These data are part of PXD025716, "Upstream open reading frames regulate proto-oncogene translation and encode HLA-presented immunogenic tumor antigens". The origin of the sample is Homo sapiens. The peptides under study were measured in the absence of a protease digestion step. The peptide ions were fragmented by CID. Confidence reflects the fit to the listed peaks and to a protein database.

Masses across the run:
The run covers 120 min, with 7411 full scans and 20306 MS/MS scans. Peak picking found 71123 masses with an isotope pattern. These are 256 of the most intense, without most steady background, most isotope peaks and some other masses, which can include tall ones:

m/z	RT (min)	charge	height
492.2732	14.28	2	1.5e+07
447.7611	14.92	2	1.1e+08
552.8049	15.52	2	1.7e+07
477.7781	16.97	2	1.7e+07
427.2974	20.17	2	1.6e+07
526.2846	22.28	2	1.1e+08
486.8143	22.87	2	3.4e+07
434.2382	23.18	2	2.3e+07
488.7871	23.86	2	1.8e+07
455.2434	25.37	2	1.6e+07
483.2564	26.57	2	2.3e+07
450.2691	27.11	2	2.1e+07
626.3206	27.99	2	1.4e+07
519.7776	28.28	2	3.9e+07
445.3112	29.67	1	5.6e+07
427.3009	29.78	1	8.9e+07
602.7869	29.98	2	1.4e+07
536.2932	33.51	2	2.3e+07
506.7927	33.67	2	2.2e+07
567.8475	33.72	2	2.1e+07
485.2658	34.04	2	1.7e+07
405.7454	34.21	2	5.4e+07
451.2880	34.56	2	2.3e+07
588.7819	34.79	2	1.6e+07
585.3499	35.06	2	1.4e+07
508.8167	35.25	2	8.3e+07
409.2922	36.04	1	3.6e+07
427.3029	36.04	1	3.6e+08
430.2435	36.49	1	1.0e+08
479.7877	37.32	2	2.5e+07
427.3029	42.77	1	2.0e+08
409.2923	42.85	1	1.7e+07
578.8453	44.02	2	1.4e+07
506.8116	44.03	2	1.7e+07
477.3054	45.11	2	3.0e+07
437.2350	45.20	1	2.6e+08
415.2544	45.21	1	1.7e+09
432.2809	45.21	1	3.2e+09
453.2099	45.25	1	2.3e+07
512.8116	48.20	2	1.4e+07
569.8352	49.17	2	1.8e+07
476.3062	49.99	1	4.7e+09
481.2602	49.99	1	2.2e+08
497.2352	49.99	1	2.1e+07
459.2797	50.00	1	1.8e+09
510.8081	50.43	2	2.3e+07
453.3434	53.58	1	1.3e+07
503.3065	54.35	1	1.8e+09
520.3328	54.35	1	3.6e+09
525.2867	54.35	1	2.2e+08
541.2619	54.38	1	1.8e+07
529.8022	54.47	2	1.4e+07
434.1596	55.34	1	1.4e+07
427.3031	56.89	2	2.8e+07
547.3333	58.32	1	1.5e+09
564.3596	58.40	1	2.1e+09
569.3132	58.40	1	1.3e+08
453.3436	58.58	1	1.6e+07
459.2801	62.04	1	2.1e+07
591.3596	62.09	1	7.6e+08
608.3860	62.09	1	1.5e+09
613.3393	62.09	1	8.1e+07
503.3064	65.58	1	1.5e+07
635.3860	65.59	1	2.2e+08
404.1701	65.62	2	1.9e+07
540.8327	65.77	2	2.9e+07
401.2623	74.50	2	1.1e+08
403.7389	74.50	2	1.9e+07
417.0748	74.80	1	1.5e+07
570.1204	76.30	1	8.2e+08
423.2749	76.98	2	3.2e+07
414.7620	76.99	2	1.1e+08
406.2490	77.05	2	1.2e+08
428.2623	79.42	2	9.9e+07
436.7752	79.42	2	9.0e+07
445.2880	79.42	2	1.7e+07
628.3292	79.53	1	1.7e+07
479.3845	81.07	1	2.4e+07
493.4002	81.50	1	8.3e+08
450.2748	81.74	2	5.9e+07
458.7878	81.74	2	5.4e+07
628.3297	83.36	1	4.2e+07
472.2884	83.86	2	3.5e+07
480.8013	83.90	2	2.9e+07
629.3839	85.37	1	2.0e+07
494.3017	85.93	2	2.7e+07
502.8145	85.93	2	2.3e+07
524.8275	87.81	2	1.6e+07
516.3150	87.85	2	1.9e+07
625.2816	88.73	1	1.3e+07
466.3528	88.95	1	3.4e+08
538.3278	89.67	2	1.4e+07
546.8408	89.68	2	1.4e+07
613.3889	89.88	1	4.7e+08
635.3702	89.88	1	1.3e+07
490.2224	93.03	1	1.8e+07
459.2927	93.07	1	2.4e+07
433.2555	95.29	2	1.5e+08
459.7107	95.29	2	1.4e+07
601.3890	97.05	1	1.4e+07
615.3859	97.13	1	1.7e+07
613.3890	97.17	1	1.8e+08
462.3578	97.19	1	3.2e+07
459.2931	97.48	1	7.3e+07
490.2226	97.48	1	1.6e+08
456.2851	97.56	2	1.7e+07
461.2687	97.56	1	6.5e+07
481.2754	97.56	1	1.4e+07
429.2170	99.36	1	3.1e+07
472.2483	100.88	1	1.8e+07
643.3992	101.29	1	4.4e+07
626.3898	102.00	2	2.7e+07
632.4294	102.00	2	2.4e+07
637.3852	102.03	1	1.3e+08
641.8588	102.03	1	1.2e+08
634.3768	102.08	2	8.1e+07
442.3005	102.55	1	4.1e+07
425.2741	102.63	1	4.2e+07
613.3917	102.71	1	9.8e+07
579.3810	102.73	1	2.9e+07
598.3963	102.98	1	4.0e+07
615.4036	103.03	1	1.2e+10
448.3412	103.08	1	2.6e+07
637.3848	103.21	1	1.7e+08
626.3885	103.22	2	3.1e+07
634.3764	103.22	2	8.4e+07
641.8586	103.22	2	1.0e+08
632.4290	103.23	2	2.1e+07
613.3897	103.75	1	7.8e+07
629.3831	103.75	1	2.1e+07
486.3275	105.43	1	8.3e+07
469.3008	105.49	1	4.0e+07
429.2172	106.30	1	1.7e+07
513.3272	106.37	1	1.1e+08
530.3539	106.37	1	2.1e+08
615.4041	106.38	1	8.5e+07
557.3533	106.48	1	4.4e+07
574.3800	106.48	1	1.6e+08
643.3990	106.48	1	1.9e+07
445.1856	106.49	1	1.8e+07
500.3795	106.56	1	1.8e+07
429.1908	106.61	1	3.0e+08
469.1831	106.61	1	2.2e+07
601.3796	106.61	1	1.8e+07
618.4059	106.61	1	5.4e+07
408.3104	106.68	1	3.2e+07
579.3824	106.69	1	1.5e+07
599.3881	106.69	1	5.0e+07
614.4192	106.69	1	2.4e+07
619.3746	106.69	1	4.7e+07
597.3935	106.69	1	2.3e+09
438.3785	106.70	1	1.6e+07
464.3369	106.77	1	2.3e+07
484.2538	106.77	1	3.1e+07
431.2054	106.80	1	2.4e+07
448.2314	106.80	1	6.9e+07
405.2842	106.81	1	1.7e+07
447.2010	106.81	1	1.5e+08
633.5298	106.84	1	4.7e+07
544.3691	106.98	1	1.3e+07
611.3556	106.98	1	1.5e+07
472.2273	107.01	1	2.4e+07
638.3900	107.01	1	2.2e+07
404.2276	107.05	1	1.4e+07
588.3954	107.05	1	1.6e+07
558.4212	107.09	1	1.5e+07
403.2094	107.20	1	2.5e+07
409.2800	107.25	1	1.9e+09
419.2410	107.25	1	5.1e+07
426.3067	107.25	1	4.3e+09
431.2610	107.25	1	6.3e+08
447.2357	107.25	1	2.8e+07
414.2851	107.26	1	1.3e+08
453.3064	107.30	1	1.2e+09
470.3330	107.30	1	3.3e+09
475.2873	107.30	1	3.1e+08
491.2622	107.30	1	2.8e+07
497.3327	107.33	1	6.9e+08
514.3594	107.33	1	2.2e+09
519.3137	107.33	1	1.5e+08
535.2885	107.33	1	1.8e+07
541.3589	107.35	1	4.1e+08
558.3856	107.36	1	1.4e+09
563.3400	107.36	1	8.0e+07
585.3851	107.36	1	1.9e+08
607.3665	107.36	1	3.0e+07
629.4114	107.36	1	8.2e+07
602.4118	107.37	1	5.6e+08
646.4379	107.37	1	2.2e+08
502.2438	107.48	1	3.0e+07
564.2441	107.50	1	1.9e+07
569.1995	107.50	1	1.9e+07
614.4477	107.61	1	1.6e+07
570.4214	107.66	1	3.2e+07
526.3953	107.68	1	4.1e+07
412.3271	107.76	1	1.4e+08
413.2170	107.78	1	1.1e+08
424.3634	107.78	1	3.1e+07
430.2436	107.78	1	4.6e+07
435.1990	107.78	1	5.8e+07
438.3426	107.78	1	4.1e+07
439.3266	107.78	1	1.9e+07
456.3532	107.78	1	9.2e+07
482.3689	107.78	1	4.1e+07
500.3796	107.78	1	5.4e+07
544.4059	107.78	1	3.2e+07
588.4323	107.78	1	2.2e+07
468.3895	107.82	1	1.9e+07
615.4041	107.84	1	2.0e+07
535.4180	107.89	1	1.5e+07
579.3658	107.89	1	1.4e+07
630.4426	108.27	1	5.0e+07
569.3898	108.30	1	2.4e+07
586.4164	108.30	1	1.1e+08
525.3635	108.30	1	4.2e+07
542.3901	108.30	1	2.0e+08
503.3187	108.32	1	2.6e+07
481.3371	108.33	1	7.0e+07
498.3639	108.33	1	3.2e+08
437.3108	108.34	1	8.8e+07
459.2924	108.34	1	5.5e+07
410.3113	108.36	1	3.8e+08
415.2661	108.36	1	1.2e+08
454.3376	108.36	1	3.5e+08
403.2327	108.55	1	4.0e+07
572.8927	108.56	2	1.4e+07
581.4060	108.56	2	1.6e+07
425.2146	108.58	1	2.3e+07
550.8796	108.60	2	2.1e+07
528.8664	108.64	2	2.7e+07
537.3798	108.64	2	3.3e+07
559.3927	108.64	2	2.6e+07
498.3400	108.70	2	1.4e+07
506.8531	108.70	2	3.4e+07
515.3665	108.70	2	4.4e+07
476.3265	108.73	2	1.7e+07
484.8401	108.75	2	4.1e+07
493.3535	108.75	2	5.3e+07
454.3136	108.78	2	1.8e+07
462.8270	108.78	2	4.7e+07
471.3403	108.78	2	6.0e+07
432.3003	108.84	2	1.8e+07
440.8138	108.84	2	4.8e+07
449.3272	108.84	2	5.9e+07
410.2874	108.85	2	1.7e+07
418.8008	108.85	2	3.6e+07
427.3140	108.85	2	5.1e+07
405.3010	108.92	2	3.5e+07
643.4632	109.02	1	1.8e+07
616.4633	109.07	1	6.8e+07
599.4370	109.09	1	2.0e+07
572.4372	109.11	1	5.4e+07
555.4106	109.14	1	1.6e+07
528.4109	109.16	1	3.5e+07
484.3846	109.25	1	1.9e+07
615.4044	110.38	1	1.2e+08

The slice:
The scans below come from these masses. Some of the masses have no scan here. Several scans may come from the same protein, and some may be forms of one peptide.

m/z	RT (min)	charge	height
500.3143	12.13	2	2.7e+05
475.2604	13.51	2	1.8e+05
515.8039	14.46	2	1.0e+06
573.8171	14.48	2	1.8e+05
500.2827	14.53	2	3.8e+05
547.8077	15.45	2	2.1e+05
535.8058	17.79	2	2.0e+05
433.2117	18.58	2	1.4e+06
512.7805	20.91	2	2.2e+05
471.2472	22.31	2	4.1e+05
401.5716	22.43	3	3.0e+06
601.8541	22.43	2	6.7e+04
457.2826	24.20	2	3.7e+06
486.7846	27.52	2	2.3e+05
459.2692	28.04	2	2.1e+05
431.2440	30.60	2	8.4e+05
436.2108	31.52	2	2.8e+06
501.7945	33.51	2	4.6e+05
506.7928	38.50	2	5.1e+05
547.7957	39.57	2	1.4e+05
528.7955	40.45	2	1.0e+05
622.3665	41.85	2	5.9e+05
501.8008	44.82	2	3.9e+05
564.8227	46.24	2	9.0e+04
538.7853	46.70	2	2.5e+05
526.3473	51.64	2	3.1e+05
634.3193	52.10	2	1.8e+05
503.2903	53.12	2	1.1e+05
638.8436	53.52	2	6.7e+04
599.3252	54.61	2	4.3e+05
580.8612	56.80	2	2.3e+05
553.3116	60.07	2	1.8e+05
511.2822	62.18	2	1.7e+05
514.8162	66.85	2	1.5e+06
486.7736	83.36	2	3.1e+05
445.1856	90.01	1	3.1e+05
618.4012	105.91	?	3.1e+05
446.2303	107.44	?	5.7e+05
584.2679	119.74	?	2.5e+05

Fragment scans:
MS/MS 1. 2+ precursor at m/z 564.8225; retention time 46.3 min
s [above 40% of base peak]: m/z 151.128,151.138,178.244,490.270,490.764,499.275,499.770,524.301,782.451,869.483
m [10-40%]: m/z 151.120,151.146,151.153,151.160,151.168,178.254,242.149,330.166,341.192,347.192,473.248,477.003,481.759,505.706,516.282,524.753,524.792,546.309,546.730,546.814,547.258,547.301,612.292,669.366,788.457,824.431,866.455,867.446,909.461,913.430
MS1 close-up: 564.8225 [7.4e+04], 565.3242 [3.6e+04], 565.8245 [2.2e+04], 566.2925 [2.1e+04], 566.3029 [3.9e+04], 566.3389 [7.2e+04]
Possible sequences:
  SPRTLNLSQL	confident, 99%
Protein: Non-receptor tyrosine-protein kinase TYK2 (TYK2, P29597)
Peak identities: 499.275 -> b9^2+; 782.451 -> b7; 490.270 -> b9-18^2+; 490.764 -> b9-17^2+; 869.483 -> b8; 669.366 -> b6; 347.192 -> y3; 341.192 -> b3; 242.149 -> y2-18; 330.166 -> y3-17; 788.457 -> y7

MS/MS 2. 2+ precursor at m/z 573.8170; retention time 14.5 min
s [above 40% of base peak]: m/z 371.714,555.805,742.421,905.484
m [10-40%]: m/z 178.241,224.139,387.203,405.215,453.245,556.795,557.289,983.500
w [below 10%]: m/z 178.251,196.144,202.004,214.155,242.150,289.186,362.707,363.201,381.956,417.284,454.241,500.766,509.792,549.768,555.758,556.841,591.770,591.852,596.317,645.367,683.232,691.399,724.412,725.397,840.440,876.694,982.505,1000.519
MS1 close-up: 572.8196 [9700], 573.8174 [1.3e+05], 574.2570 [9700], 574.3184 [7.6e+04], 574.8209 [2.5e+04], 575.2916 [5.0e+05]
Possible sequences:
  QLYPNNKAAK	confident, 99%
Protein: Peptidyl-prolyl cis-trans isomerase FKBP4 (FKBP4, Q02790)
Peak identities: 742.421 -> y7; 371.714 -> y7^2+; 905.484 -> y8; 387.203 -> b3-18; 453.245 -> y8^2+; 405.215 -> b3; 983.500 -> b9-17; 224.139 -> b2-18; 500.766 -> b9^2+; 289.186 -> y3; 645.367 -> y6; 1000.519 -> b9; 725.397 -> y7-17; 454.241 -> int PNNK; 982.505 -> b9-18; 596.317 -> int PNNKAA; 363.201 -> y7-17^2+; 417.284 -> y4; 214.155 -> a2; 840.440 -> b7-18; 242.150 -> b2; 509.792 -> y9^2+

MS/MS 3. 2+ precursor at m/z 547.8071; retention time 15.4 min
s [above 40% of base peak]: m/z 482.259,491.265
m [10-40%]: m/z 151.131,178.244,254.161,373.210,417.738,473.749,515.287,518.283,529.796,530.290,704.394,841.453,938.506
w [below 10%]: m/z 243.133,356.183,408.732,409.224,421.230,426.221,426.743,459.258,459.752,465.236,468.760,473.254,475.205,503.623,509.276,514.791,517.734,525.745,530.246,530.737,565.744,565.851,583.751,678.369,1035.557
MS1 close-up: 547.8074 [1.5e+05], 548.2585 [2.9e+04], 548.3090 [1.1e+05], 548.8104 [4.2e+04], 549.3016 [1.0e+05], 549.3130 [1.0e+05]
Possible sequences:
  RPHSSLREL	confident, 99%
Protein: Tyrosine-protein kinase JAK3 (JAK3, P52333)
Peak identities: 482.259 -> b8^2+; 938.506 -> y8; 417.738 -> b7^2+; 704.394 -> y6; 841.453 -> y7; 373.210 -> b3-18; 254.161 -> b2; 473.749 -> b8-17^2+; 408.732 -> b7-18^2+; 678.369 -> b6; 473.254 -> b8-18^2+; 409.224 -> b7-17^2+; 421.230 -> y7^2+; 243.133 -> y2-18

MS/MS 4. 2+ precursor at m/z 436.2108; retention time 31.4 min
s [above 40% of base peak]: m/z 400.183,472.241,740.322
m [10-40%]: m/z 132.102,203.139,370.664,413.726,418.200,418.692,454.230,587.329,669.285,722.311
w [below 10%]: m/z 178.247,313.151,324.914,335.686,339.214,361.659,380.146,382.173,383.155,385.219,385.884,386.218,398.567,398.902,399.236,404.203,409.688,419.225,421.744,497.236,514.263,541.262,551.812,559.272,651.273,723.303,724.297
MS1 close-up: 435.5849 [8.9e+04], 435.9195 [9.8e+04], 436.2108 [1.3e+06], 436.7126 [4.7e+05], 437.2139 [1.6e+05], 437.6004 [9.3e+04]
Possible sequences:
  SPQSPGDAL	fairly confident, 90%
  PSNTPGDAL	doubtful, 5%
Protein: Zinc finger RNA-binding protein (ZFR, Q96KR1)
Peak identities under the best match: 740.322 -> b8; 400.183 -> b4; 472.241 -> y5; 669.285 -> b7; 203.139 -> y2; 454.230 -> y5-18; 722.311 -> b8-18; 132.102 -> y1; 559.272 -> y6; 541.262 -> y6-18; 382.173 -> b4-18; 651.273 -> b7-18; 383.155 -> b4-17; 313.151 -> b3; 497.236 -> b5

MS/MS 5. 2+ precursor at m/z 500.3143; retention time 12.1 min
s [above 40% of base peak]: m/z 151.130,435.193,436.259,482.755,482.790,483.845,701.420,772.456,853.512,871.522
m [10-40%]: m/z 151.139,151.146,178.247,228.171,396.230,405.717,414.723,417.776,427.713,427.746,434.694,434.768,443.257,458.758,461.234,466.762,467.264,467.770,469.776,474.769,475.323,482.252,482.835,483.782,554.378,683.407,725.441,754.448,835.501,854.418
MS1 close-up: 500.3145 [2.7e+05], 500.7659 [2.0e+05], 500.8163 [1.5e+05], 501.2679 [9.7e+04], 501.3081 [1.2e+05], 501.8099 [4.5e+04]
Possible sequences:
  KVAPETKVK	confident, 99%
Protein: RING-type E3 ubiquitin-protein ligase PPIL2 (PPIL2, Q13356)
Peak identities: 871.522 -> y8; 772.456 -> y7; 853.512 -> b8; 701.420 -> y6; 754.448 -> b7; 683.407 -> y6-18; 228.171 -> b2; 835.501 -> b8-18; 475.323 -> y4

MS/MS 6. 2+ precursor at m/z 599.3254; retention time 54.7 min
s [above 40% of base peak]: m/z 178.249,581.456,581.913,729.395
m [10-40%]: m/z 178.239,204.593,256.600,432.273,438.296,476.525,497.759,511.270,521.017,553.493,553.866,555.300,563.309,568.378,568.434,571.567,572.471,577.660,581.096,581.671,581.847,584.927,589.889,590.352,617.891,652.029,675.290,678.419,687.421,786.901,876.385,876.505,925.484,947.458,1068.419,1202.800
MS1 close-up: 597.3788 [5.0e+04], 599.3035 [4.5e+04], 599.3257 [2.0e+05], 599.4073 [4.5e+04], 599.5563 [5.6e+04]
Possible sequences: no reliable match

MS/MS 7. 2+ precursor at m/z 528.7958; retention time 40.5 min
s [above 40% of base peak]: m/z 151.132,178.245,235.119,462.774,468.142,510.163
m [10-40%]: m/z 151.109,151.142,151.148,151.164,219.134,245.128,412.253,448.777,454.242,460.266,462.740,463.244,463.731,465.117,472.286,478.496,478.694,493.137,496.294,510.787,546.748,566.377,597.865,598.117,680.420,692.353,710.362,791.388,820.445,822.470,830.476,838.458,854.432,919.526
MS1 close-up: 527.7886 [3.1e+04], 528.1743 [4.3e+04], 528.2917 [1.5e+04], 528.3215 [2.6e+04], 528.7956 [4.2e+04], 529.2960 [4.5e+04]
Possible sequences:
  HPTFNLKSL	confident, 99%
Protein: E3 ubiquitin-protein ligase RNF135 (RNF135, Q8IUD6)
Peak identities: 235.119 -> b2; 460.266 -> y8^2+; 710.362 -> b6; 820.445 -> b7-18; 463.244 -> b8^2+; 692.353 -> b6-18; 454.242 -> b8-18^2+; 919.526 -> y8; 219.134 -> y2; 822.470 -> y7; 838.458 -> b7

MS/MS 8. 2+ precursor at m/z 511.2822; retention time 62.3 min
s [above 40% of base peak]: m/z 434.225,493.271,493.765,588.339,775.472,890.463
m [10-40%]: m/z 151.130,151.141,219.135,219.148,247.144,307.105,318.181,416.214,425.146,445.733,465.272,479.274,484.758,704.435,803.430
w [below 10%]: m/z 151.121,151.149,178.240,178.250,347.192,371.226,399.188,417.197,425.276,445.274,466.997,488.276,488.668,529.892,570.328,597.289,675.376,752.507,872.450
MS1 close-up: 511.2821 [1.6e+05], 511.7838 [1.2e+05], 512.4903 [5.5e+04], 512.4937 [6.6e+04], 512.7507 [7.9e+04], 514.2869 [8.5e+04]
Possible sequences:
  LPTLYSQSL	confident, 98%
Protein: CUGBP Elav-like family member 2 (CELF2, O95319)
Peak identities: 588.339 -> b5; 434.225 -> y4; 890.463 -> b8; 803.430 -> b7; 219.135 -> y2; 416.214 -> y4-18; 425.276 -> b4; 417.197 -> y4-17; 872.450 -> b8-18; 570.328 -> b5-18; 597.289 -> y5; 675.376 -> b6; 347.192 -> y3

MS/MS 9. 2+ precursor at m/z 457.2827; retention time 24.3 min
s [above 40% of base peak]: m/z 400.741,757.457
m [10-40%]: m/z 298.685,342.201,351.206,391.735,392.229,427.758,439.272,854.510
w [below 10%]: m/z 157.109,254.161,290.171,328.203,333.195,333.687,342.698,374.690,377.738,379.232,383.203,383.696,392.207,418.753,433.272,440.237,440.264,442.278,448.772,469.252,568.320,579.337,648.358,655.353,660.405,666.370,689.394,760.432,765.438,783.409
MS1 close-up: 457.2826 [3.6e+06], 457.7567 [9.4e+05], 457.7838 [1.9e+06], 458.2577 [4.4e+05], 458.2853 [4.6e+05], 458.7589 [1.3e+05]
Possible sequences:
  RPSVRSVL	confident, 99%
Protein: Zinc finger MIZ domain-containing protein 1 (ZMIZ1, Q9ULJ6) (or a close relative)
Peak identities: 757.457 -> y7; 391.735 -> b7^2+; 342.201 -> b6^2+; 298.685 -> b5^2+; 660.405 -> y6; 765.438 -> b7-17; 666.370 -> b6-17; 379.232 -> y7^2+; 448.772 -> precursor-17^2+; 333.687 -> b6-17^2+; 440.264 -> b4; 254.161 -> b2; 333.195 -> b6-18^2+; 579.337 -> b5-17; 442.278 -> int VRSV; 290.171 -> b5-17^2+

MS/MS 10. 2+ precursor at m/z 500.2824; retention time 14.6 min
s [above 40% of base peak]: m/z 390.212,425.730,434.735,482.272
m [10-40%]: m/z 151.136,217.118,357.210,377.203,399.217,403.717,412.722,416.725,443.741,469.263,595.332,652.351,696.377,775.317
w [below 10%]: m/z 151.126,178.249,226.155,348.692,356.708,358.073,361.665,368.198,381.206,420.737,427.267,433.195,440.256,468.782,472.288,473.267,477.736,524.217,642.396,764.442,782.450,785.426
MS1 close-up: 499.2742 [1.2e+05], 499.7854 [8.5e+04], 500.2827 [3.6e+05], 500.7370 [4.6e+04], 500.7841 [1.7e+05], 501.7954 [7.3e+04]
Possible sequences:
  ITRSHTTAL	confident, 99%
Protein: Outer kinetochore KNL1 complex subunit KNL1 (KNL1, Q8NG31)
Peak identities: 434.735 -> b8^2+; 425.730 -> b8-18^2+; 390.212 -> b7-18^2+; 399.217 -> b7^2+; 595.332 -> b5; 443.741 -> y8^2+; 696.377 -> b6; 785.426 -> y7; 348.692 -> b6^2+

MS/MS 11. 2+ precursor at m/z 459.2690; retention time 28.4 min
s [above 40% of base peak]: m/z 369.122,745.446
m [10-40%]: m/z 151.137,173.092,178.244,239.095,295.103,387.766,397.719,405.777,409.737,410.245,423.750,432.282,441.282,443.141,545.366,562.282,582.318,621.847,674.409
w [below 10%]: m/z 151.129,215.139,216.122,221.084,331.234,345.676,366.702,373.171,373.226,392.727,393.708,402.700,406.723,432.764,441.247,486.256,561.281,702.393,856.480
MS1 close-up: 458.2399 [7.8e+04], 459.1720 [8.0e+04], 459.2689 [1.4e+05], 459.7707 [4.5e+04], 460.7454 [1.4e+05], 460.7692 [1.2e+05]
Possible sequences:
  ATAELTIAK	fairly confident, 85%
  ATAEILKAT	doubtful, 15%
Protein: Centriolin (CNTRL, Q7Z7A1)
Peak identities under the best match: 745.446 -> y7; 674.409 -> y6; 545.366 -> y5; 432.282 -> y4; 173.092 -> b2; 423.750 -> y8^2+; 486.256 -> b5; 373.226 -> y7^2+; 331.234 -> y3; 373.171 -> b4

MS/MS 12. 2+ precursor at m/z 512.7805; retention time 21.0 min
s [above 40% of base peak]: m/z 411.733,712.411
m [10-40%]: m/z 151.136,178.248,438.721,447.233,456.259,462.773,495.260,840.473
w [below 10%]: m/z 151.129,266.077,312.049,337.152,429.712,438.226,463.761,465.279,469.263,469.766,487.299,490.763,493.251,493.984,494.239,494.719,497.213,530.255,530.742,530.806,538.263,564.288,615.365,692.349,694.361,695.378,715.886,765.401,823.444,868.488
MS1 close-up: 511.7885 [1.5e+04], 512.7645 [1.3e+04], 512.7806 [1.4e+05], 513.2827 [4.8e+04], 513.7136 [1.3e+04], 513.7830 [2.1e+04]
Possible sequences:
  SPQPQRAQL	confident, 99%
Protein: Stromal interaction molecule 2 (STIM2, Q9P246)
Peak identities: 712.411 -> y6; 447.233 -> b8^2+; 840.473 -> y7; 438.721 -> b8-17^2+; 765.401 -> b7; 438.226 -> b8-18^2+; 694.361 -> b6; 487.299 -> y4; 823.444 -> y7-17; 469.766 -> y8^2+ M+1; 695.378 -> y6-17; 469.263 -> y8^2+; 538.263 -> b5

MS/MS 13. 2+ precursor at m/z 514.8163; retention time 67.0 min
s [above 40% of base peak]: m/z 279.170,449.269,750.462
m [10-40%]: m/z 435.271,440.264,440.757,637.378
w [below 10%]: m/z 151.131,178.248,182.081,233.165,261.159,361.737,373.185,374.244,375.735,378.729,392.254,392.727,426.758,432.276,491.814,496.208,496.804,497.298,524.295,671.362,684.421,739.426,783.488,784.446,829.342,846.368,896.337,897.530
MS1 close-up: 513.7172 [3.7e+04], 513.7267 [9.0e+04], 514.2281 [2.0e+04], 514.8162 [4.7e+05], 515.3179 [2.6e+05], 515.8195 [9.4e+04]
Possible sequences:
  GPRNVLLFL	confident, 99%
Protein: V-type proton ATPase subunit S1 (ATP6AP1, Q15904)
Peak identities: 449.269 -> b8^2+; 750.462 -> b7; 279.170 -> y2; 637.378 -> b6; 440.757 -> b8-17^2+; 440.264 -> b8-18^2+; 897.530 -> b8; 392.254 -> y3; 261.159 -> y2-18; 375.735 -> b7^2+; 524.295 -> b5; 374.244 -> y3-18

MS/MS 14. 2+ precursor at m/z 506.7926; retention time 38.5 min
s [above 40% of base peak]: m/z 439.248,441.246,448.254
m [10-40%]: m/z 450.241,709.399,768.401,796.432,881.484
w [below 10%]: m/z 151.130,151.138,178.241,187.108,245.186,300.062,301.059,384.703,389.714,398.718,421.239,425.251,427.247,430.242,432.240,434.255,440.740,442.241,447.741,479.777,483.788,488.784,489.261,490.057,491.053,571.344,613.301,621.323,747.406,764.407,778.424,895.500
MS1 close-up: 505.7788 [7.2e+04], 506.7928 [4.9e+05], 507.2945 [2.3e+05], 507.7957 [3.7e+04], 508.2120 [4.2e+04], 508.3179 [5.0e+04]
Possible sequences:
  RPSTPGLSVV	fairly confident, 90%
Protein: GTPase-activating protein and VPS9 domain-containing protein 1 (GAPVD1, Q14C86)
Peak identities: 439.248 -> b9-18^2+; 448.254 -> b9^2+; 709.399 -> b7; 796.432 -> b8; 442.241 -> b4; 571.344 -> y6; 389.714 -> b8-18^2+; 778.424 -> b8-18; 895.500 -> b9; 398.718 -> b8^2+; 187.108 -> int SV

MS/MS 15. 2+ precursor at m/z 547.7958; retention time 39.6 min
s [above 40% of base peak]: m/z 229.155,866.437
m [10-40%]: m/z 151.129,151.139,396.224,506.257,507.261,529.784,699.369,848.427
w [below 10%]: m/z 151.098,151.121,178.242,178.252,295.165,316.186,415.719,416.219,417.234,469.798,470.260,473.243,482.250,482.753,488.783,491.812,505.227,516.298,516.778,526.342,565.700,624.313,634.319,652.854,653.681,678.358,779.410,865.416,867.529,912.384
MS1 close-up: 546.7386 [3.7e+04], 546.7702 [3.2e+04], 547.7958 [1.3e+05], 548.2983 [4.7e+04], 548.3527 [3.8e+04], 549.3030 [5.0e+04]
Possible sequences:
  VPAQPGQTSPL	fairly confident, 90%
Protein: Clathrin heavy chain 1 (CLTC, Q00610)
Peak identities: 866.437 -> b9; 229.155 -> y2; 699.369 -> y7; 396.224 -> b4; 848.427 -> b9-18; 779.410 -> b8; 316.186 -> y3; 417.234 -> y4; 678.358 -> b7

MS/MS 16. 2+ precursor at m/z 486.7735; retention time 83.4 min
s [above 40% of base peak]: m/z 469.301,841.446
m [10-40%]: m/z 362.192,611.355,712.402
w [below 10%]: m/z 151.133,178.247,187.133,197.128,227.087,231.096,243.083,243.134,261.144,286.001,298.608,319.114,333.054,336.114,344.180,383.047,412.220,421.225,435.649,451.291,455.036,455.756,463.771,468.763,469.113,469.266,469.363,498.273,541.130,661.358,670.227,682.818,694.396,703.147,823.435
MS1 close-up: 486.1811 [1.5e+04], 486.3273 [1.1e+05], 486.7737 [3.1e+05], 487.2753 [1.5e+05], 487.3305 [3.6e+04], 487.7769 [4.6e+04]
Possible sequences:
  IPTWLTEL	confident, 98%
Protein: E3 ubiquitin-protein ligase TRIP12 (TRIP12, Q14669)
Peak identities: 841.446 -> b7; 611.355 -> b5; 362.192 -> y3; 712.402 -> b6; 243.134 -> y2-18; 261.144 -> y2; 823.435 -> b7-18; 231.096 -> int TE; 344.180 -> y3-18; 498.273 -> b4; 661.358 -> y5; 694.396 -> b6-18

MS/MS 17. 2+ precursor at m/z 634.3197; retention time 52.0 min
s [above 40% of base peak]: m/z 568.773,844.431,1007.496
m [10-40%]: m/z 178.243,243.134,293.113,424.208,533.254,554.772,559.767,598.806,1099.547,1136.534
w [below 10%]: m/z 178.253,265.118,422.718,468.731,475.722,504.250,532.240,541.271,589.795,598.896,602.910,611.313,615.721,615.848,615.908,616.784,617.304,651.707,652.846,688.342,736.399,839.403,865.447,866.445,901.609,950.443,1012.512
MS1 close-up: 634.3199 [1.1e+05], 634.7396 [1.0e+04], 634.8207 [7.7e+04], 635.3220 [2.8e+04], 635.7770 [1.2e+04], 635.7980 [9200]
Possible sequences:
  APSFERGVYEL	confident, 99%
Protein: Probable C-mannosyltransferase DPY19L4 (DPY19L4, Q7Z388)
Peak identities: 568.773 -> b10^2+; 844.431 -> b8; 1007.496 -> b9; 598.806 -> y10^2+; 1099.547 -> y9; 559.767 -> b10-18^2+; 293.113 -> int YE; 424.208 -> y3; 1136.534 -> b10; 243.134 -> y2-18; 589.795 -> y10-18^2+; 1012.512 -> y8; 265.118 -> int YE-28; 504.250 -> b9^2+; 541.271 -> y9-18^2+; 736.399 -> y6; 422.718 -> b8^2+; 532.240 -> b5; 688.342 -> b6; 617.304 -> int PSFER; 865.447 -> y7

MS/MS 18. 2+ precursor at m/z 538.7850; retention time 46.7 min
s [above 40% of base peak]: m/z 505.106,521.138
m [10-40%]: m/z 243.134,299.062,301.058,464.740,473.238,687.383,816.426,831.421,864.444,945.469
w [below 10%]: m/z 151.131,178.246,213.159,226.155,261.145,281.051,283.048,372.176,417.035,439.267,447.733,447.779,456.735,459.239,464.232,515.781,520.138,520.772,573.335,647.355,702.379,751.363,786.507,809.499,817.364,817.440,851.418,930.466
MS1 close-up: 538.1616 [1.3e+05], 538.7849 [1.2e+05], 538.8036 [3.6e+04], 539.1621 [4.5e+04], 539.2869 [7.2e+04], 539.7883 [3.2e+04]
Possible sequences:
  KPQSVFEEL	confident, 99%
Protein: Golgin subfamily A member 8N (GOLGA8N, F8WBI6) (or a close relative)
Peak identities: 945.469 -> b8; 816.426 -> b7; 473.238 -> b8^2+; 243.134 -> y2-18; 687.383 -> b6; 261.145 -> y2; 464.232 -> b8-18^2+; 226.155 -> b2; 930.466 -> y8-18; 372.176 -> y3-18; 851.418 -> y7

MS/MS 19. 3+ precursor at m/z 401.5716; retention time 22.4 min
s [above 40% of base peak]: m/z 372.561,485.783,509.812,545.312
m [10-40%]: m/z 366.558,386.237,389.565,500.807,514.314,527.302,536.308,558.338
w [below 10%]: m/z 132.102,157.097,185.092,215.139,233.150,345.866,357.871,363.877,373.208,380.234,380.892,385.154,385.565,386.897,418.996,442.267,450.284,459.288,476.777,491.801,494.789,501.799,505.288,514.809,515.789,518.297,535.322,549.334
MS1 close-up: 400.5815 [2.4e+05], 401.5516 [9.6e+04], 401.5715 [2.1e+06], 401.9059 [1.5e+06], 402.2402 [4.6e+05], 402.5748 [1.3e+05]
Possible sequences:
  SPTFRRPKTL	confident, 99%
Protein: Large ribosomal subunit protein uL23 (RPL23A, P62750)
Peak identities: 485.783 -> b8^2+; 509.812 -> y8^2+; 372.561 -> y9^3+; 558.338 -> y9^2+; 527.302 -> b9-18^2+; 500.807 -> y8-18^2+; 536.308 -> b9^2+; 215.139 -> y2-18; 549.334 -> y9-18^2+; 476.777 -> b8-18^2+; 459.288 -> y7^2+; 185.092 -> b2; 157.097 -> a2; 373.208 -> b6^2+; 233.150 -> y2; 132.102 -> y1; 450.284 -> y7-18^2+

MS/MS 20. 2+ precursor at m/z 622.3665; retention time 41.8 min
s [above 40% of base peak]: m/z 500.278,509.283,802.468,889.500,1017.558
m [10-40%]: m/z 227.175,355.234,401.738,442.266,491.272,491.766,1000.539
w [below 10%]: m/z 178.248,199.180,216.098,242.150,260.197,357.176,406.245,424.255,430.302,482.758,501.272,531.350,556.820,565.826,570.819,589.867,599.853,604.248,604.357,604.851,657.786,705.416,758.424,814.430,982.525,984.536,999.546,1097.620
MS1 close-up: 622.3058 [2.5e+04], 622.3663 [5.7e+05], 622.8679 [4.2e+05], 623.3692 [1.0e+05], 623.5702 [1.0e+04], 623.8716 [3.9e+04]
Possible sequences:
  IIQSPSSTGLLK	confident, 99%
Protein: Inhibitor of Bruton tyrosine kinase (IBTK, Q9P2D0)
Peak identities: 889.500 -> y9; 802.468 -> y8; 500.278 -> y10-18^2+; 1017.558 -> y10; 509.283 -> y10^2+; 355.234 -> b3; 442.266 -> b4; 227.175 -> b2; 1000.539 -> y10-17; 401.738 -> y8^2+; 999.546 -> y10-18; 199.180 -> a2; 1097.620 -> b11; 565.826 -> y11^2+; 424.255 -> b4-18; 984.536 -> b10; 531.350 -> y5; 430.302 -> y4; 705.416 -> y7; 260.197 -> y2; 556.820 -> y11-18^2+; 216.098 -> int QS; 242.150 -> int IQ; 814.430 -> b8

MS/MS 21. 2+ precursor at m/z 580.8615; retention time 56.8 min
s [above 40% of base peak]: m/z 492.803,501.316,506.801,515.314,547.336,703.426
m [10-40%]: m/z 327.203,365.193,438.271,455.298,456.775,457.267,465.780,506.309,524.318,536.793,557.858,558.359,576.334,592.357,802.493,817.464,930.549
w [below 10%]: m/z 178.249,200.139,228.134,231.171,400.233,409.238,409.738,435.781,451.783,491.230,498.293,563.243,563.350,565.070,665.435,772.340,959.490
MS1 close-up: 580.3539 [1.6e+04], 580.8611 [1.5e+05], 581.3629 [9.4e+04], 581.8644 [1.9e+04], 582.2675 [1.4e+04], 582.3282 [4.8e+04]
Possible sequences:
  (pyro)-QPRPLKNLVL	confident, 99%
Protein: Splicing factor 3B subunit 3 (SF3B3, Q15393)
Peak identities: 703.426 -> b6; 506.801 -> b9-17^2+; 515.314 -> b9^2+; 455.298 -> int KNLV; 327.203 -> int NLV; 457.267 -> b8-17^2+; 465.780 -> b8^2+; 930.549 -> b8; 365.193 -> b3; 817.464 -> b7; 506.309 -> b9-18^2+; 456.775 -> b8-18^2+; 665.435 -> int PLKNLV; 231.171 -> y2; 409.738 -> b7^2+ M+1; 400.233 -> b7-18^2+; 409.238 -> b7^2+

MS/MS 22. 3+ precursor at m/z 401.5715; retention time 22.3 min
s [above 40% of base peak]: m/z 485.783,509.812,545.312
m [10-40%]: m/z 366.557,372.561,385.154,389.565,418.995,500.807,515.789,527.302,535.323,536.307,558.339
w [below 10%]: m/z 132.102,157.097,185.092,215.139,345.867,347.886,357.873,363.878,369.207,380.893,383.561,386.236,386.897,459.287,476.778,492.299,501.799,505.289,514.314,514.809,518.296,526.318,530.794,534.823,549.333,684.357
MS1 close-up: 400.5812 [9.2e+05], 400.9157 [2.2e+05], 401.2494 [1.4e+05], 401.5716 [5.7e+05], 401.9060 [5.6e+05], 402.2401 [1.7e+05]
The same precursor as scan 19 and at about the same time. The peaks in common include that scan's b2, b8^2+, b9^2+, y1, y7^2+, y8^2+, y9^2+ and y9^3+.
Possible sequences:
  SPTFRRPKTL	confident, 99%
Protein: Large ribosomal subunit protein uL23 (RPL23A, P62750)
Peak identities: 485.783 -> b8^2+; 509.812 -> y8^2+; 372.561 -> y9^3+; 500.807 -> y8-18^2+; 527.302 -> b9-18^2+; 536.307 -> b9^2+; 558.339 -> y9^2+; 215.139 -> y2-18; 549.333 -> y9-18^2+; 476.778 -> b8-18^2+; 157.097 -> a2; 459.287 -> y7^2+; 185.092 -> b2; 132.102 -> y1

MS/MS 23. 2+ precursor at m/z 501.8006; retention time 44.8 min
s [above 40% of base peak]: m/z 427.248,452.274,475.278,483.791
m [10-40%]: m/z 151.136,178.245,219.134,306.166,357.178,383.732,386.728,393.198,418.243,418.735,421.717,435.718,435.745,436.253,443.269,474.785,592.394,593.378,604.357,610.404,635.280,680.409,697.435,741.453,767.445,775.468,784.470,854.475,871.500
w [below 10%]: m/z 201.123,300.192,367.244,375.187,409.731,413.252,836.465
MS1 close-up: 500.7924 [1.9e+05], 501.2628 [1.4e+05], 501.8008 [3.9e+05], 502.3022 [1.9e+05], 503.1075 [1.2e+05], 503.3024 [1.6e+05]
Possible sequences:
  QVRLLSSSL	confident, 99%
Protein: N-alpha-acetyltransferase 30 (NAA30, Q147X3)
Peak identities: 427.248 -> b8-18^2+; 436.253 -> b8^2+; 610.404 -> b5; 854.475 -> b8-17; 219.134 -> y2; 393.198 -> y4; 775.468 -> y7; 593.378 -> b5-17; 697.435 -> b6; 767.445 -> b7-17; 592.394 -> b5-18; 784.470 -> b7; 680.409 -> b6-17; 383.732 -> b7-18^2+; 306.166 -> y3; 871.500 -> b8; 201.123 -> y2-18; 375.187 -> y4-18

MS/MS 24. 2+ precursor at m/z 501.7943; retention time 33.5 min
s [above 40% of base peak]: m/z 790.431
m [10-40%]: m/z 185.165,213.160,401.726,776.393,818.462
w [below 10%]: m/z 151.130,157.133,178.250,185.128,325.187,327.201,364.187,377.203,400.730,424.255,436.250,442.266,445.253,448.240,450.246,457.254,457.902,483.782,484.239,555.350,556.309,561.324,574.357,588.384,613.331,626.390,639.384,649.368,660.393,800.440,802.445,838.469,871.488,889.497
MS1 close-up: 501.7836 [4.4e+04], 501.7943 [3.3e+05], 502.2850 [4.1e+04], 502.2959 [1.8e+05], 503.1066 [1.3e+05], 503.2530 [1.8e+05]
Possible sequences:
  LAKELAKTE	leaning, 80%
  ALSAVIATEK	doubtful, 10%
Peak identities under the best match: 818.462 -> y7; 561.324 -> y5; 400.730 -> y7-18^2+; 377.203 -> y3; 448.240 -> y4; 626.390 -> b6; 442.266 -> b4; 436.250 -> y8-18^2+; 445.253 -> y8^2+; 555.350 -> b5; 424.255 -> b4-18; 157.133 -> a2; 871.488 -> y8-18; 889.497 -> y8; 185.128 -> b2

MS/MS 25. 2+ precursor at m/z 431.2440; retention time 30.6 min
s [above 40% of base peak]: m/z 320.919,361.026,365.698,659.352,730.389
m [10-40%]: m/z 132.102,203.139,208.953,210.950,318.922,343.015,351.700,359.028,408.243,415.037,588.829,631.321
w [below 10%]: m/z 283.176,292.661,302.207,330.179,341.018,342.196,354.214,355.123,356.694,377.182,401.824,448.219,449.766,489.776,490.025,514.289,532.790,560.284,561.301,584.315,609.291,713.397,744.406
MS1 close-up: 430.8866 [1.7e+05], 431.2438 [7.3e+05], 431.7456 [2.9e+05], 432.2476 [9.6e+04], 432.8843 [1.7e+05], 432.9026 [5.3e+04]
Possible sequences:
  GPKGGYVAL	confident, 99%
Protein: MAM domain-containing protein 2 (MAMDC2, Q7Z304)
Peak identities: 730.389 -> b8; 659.352 -> b7; 365.698 -> b8^2+; 203.139 -> y2; 132.102 -> y1; 560.284 -> b6; 283.176 -> b3; 377.182 -> int GGYV; 356.694 -> b8-18^2+; 302.207 -> y3; 330.179 -> b7^2+

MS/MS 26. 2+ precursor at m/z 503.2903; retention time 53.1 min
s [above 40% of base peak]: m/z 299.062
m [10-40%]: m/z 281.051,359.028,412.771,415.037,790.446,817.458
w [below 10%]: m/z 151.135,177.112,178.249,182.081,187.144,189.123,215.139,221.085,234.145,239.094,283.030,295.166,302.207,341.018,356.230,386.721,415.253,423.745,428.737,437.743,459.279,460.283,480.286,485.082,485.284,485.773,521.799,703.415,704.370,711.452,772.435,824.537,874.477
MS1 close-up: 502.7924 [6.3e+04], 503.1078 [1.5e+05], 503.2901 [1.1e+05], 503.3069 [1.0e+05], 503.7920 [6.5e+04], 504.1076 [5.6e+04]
Possible sequences:
  SPHPTALLGL	fairly confident, 90%
Protein: Leukocyte-associated immunoglobulin-like receptor 1 (LAIR1, Q6GTX8)
Peak identities: 817.458 -> b8; 704.370 -> b7; 189.123 -> y2; 874.477 -> b9; 428.737 -> b9-18^2+; 437.743 -> b9^2+; 302.207 -> y3

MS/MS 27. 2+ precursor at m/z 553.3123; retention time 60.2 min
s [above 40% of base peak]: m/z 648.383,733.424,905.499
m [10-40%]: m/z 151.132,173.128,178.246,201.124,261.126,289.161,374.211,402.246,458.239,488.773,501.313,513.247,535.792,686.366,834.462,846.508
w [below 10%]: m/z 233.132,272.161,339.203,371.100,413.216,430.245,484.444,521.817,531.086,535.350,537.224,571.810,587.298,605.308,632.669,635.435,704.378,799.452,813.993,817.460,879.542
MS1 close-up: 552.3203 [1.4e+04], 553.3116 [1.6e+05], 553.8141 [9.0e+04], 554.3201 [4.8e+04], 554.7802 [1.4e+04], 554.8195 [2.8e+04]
Possible sequences:
  TVAWFVINR	confident, 99%
Protein: Probable C-mannosyltransferase DPY19L4 (DPY19L4, Q7Z388)
Peak identities: 905.499 -> y7; 648.383 -> y5; 834.462 -> y6; 458.239 -> b4; 201.124 -> b2; 501.313 -> y4; 402.246 -> y3; 289.161 -> y2; 686.366 -> b6-18; 173.128 -> a2; 430.245 -> a4; 704.378 -> b6; 272.161 -> b3; 587.298 -> b5-18; 605.308 -> b5; 817.460 -> b7; 799.452 -> b7-18

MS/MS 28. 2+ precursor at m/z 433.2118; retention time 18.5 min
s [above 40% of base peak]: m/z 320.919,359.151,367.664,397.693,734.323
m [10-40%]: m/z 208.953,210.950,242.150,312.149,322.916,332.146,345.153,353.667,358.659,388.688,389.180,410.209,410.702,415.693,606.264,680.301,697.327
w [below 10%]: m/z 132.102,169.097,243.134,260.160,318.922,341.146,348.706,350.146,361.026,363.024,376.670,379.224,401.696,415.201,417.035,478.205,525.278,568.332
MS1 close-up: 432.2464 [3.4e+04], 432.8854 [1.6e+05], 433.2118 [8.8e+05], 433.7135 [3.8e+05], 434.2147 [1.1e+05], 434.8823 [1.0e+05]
Possible sequences:
  APGDHGAQL	confident, 99%
Protein: Transcription factor Sp1 (SP1, P08047)
Peak identities: 367.664 -> b8^2+; 397.693 -> y8^2+; 359.151 -> b8-17^2+; 734.323 -> b8; 389.180 -> y8-17^2+; 606.264 -> b7; 697.327 -> y7; 388.688 -> y8-18^2+; 358.659 -> b8-18^2+; 680.301 -> y7-17; 242.150 -> y2-18; 478.205 -> b5; 243.134 -> y2-17; 260.160 -> y2; 132.102 -> y1; 169.097 -> b2; 341.146 -> b4; 525.278 -> y5

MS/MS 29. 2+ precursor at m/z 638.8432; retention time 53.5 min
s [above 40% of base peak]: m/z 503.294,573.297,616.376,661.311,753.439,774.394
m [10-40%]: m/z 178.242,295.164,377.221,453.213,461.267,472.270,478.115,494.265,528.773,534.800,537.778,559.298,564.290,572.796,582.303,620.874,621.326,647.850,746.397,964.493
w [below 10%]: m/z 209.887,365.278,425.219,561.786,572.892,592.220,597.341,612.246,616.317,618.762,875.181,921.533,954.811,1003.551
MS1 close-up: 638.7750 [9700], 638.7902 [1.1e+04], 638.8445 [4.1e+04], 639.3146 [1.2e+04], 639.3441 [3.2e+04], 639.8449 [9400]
Possible sequences:
  (pyro)-QPFPAHIGRSAL	confident, 99%
Protein: ARF GTPase-activating protein GIT2 (GIT2, Q14161)
Peak identities: 503.294 -> y5; 661.311 -> b6; 573.297 -> b11^2+; 616.376 -> y6; 753.439 -> y7; 774.394 -> b7; 564.290 -> b11-18^2+; 461.267 -> y9^2+; 537.778 -> b10^2+; 528.773 -> b10-18^2+; 377.221 -> y7^2+; 453.213 -> b4; 746.397 -> a7; 534.800 -> y10^2+; 494.265 -> b9^2+; 425.219 -> a4; 921.533 -> y9

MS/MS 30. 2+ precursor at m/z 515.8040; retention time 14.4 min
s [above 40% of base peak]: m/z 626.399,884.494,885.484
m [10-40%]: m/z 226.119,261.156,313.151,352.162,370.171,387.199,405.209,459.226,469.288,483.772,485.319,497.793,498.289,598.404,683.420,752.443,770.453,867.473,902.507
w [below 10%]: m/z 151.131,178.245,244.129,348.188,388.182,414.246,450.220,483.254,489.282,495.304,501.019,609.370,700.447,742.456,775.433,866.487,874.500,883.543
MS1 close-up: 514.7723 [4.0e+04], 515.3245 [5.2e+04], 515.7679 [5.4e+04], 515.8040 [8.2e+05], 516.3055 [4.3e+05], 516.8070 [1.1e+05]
Possible sequences:
  RVGTVIGSNK	confident, 99%
Protein: Poly [ADP-ribose] polymerase 1 (PARP1, P09874)
Peak identities: 626.399 -> b6; 884.494 -> b9; 770.453 -> b8; 683.420 -> b7; 405.209 -> y4; 598.404 -> a6; 261.156 -> y2; 752.443 -> b8-18; 387.199 -> y4-18; 867.473 -> b9-17; 244.129 -> y2-17; 348.188 -> y3; 874.500 -> y9; 414.246 -> b4; 495.304 -> b5-18; 388.182 -> y4-17; 609.370 -> b6-17; 866.487 -> b9-18; 742.456 -> a8; 775.433 -> y8

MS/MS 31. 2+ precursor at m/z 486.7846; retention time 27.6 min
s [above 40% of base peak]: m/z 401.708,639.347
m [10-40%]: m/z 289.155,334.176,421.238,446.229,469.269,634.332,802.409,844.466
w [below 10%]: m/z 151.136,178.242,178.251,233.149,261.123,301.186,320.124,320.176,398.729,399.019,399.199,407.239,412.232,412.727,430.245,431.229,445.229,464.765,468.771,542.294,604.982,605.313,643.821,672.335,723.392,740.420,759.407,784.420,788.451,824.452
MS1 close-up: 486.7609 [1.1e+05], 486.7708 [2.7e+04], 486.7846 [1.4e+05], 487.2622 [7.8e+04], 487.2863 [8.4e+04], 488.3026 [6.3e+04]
Possible sequences:
  KPRATWTL	tentative, 60%
Protein: Receptor-transporting protein 4 (RTP4, Q96DX8), if the peptide is right
Peak identities: 421.238 -> b7^2+; 844.466 -> y7; 740.420 -> b6; 412.232 -> b7-18^2+; 412.727 -> b7-17^2+; 824.452 -> b7-17; 233.149 -> y2; 723.392 -> b6-17
Likely interfering peptide: GIYPPGSPGK, charge 2, m/z 486.76; its peaks: 301.186 -> y3; 334.176 -> b3; 431.229 -> b4; 542.294 -> y6; 639.347 -> y7; 672.335 -> b7; 802.409 -> y8

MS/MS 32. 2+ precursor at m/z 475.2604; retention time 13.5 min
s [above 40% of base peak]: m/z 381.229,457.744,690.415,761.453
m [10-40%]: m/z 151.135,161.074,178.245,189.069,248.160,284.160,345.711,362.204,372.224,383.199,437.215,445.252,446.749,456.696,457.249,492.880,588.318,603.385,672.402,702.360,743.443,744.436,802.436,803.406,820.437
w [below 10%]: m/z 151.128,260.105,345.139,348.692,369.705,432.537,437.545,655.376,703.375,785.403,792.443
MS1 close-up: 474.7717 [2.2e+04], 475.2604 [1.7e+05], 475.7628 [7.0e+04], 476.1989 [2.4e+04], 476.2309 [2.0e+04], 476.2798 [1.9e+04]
Possible sequences:
  GMASKINTK	confident, 99%
Protein: General transcription factor II-I (GTF2I, P78347)
Peak identities: 381.229 -> y7^2+; 761.453 -> y7; 690.415 -> y6; 189.069 -> b2; 603.385 -> y5; 345.711 -> y6^2+; 372.224 -> y7-18^2+; 362.204 -> y3; 446.749 -> y8^2+; 161.074 -> a2; 672.402 -> y6-18; 588.318 -> b6; 803.406 -> b8; 248.160 -> y2; 743.443 -> y7-18; 702.360 -> b7; 260.105 -> b3; 785.403 -> b8-18

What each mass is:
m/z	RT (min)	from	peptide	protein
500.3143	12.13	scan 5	KVAPETKVK	PPIL2
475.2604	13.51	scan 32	GMASKINTK	GTF2I
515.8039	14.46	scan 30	RVGTVIGSNK	PARP1
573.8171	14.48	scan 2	QLYPNNKAAK	FKBP4
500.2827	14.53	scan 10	ITRSHTTAL	KNL1
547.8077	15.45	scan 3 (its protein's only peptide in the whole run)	RPHSSLREL	JAK3 (rests on one peptide)
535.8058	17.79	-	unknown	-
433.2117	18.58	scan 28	APGDHGAQL	SP1
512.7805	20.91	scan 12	SPQPQRAQL	STIM2
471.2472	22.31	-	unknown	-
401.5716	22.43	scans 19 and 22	SPTFRRPKTL	RPL23A
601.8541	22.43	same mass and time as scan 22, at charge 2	SPTFRRPKTL	RPL23A
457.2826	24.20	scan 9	RPSVRSVL	ZMIZ1 (or a close relative)
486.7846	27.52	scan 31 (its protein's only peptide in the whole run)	KPRATWTL (uncertain)	RTP4, if the peptide is right (rests on one peptide)
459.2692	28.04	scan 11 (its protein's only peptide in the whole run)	ATAELTIAK	CNTRL (rests on one peptide)
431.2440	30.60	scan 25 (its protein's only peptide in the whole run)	GPKGGYVAL	MAMDC2 (rests on one peptide)
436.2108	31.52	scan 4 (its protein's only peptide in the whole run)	SPQSPGDAL	ZFR (rests on one peptide)
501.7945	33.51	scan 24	LAKELAKTE (uncertain)	-
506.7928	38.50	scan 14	RPSTPGLSVV	GAPVD1
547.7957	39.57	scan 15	VPAQPGQTSPL	CLTC
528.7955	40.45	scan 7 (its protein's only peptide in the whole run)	HPTFNLKSL	RNF135 (rests on one peptide)
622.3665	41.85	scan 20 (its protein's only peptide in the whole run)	IIQSPSSTGLLK	IBTK (rests on one peptide)
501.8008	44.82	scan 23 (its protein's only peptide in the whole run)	QVRLLSSSL	NAA30 (rests on one peptide)
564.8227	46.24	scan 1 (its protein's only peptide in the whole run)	SPRTLNLSQL	TYK2 (rests on one peptide)
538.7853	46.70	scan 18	KPQSVFEEL	GOLGA8N (or a close relative)
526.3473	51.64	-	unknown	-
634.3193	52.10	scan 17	APSFERGVYEL	DPY19L4
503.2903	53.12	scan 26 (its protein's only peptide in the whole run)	SPHPTALLGL	LAIR1 (rests on one peptide)
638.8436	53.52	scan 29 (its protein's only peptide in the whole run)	(pyro)-QPFPAHIGRSAL	GIT2 (rests on one peptide)
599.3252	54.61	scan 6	unknown	-
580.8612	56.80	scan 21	(pyro)-QPRPLKNLVL	SF3B3
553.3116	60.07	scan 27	TVAWFVINR	DPY19L4
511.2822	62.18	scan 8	LPTLYSQSL	CELF2
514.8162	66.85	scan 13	GPRNVLLFL	ATP6AP1
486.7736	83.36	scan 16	IPTWLTEL	TRIP12
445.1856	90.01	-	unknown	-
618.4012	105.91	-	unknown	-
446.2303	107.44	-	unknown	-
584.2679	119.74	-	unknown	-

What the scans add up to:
- Scans 17 and 27: 2 peptides of Probable C-mannosyltransferase DPY19L4 (DPY19L4, Q7Z388). These scans cover residues 109-119 and 196-204 of its 723 residues.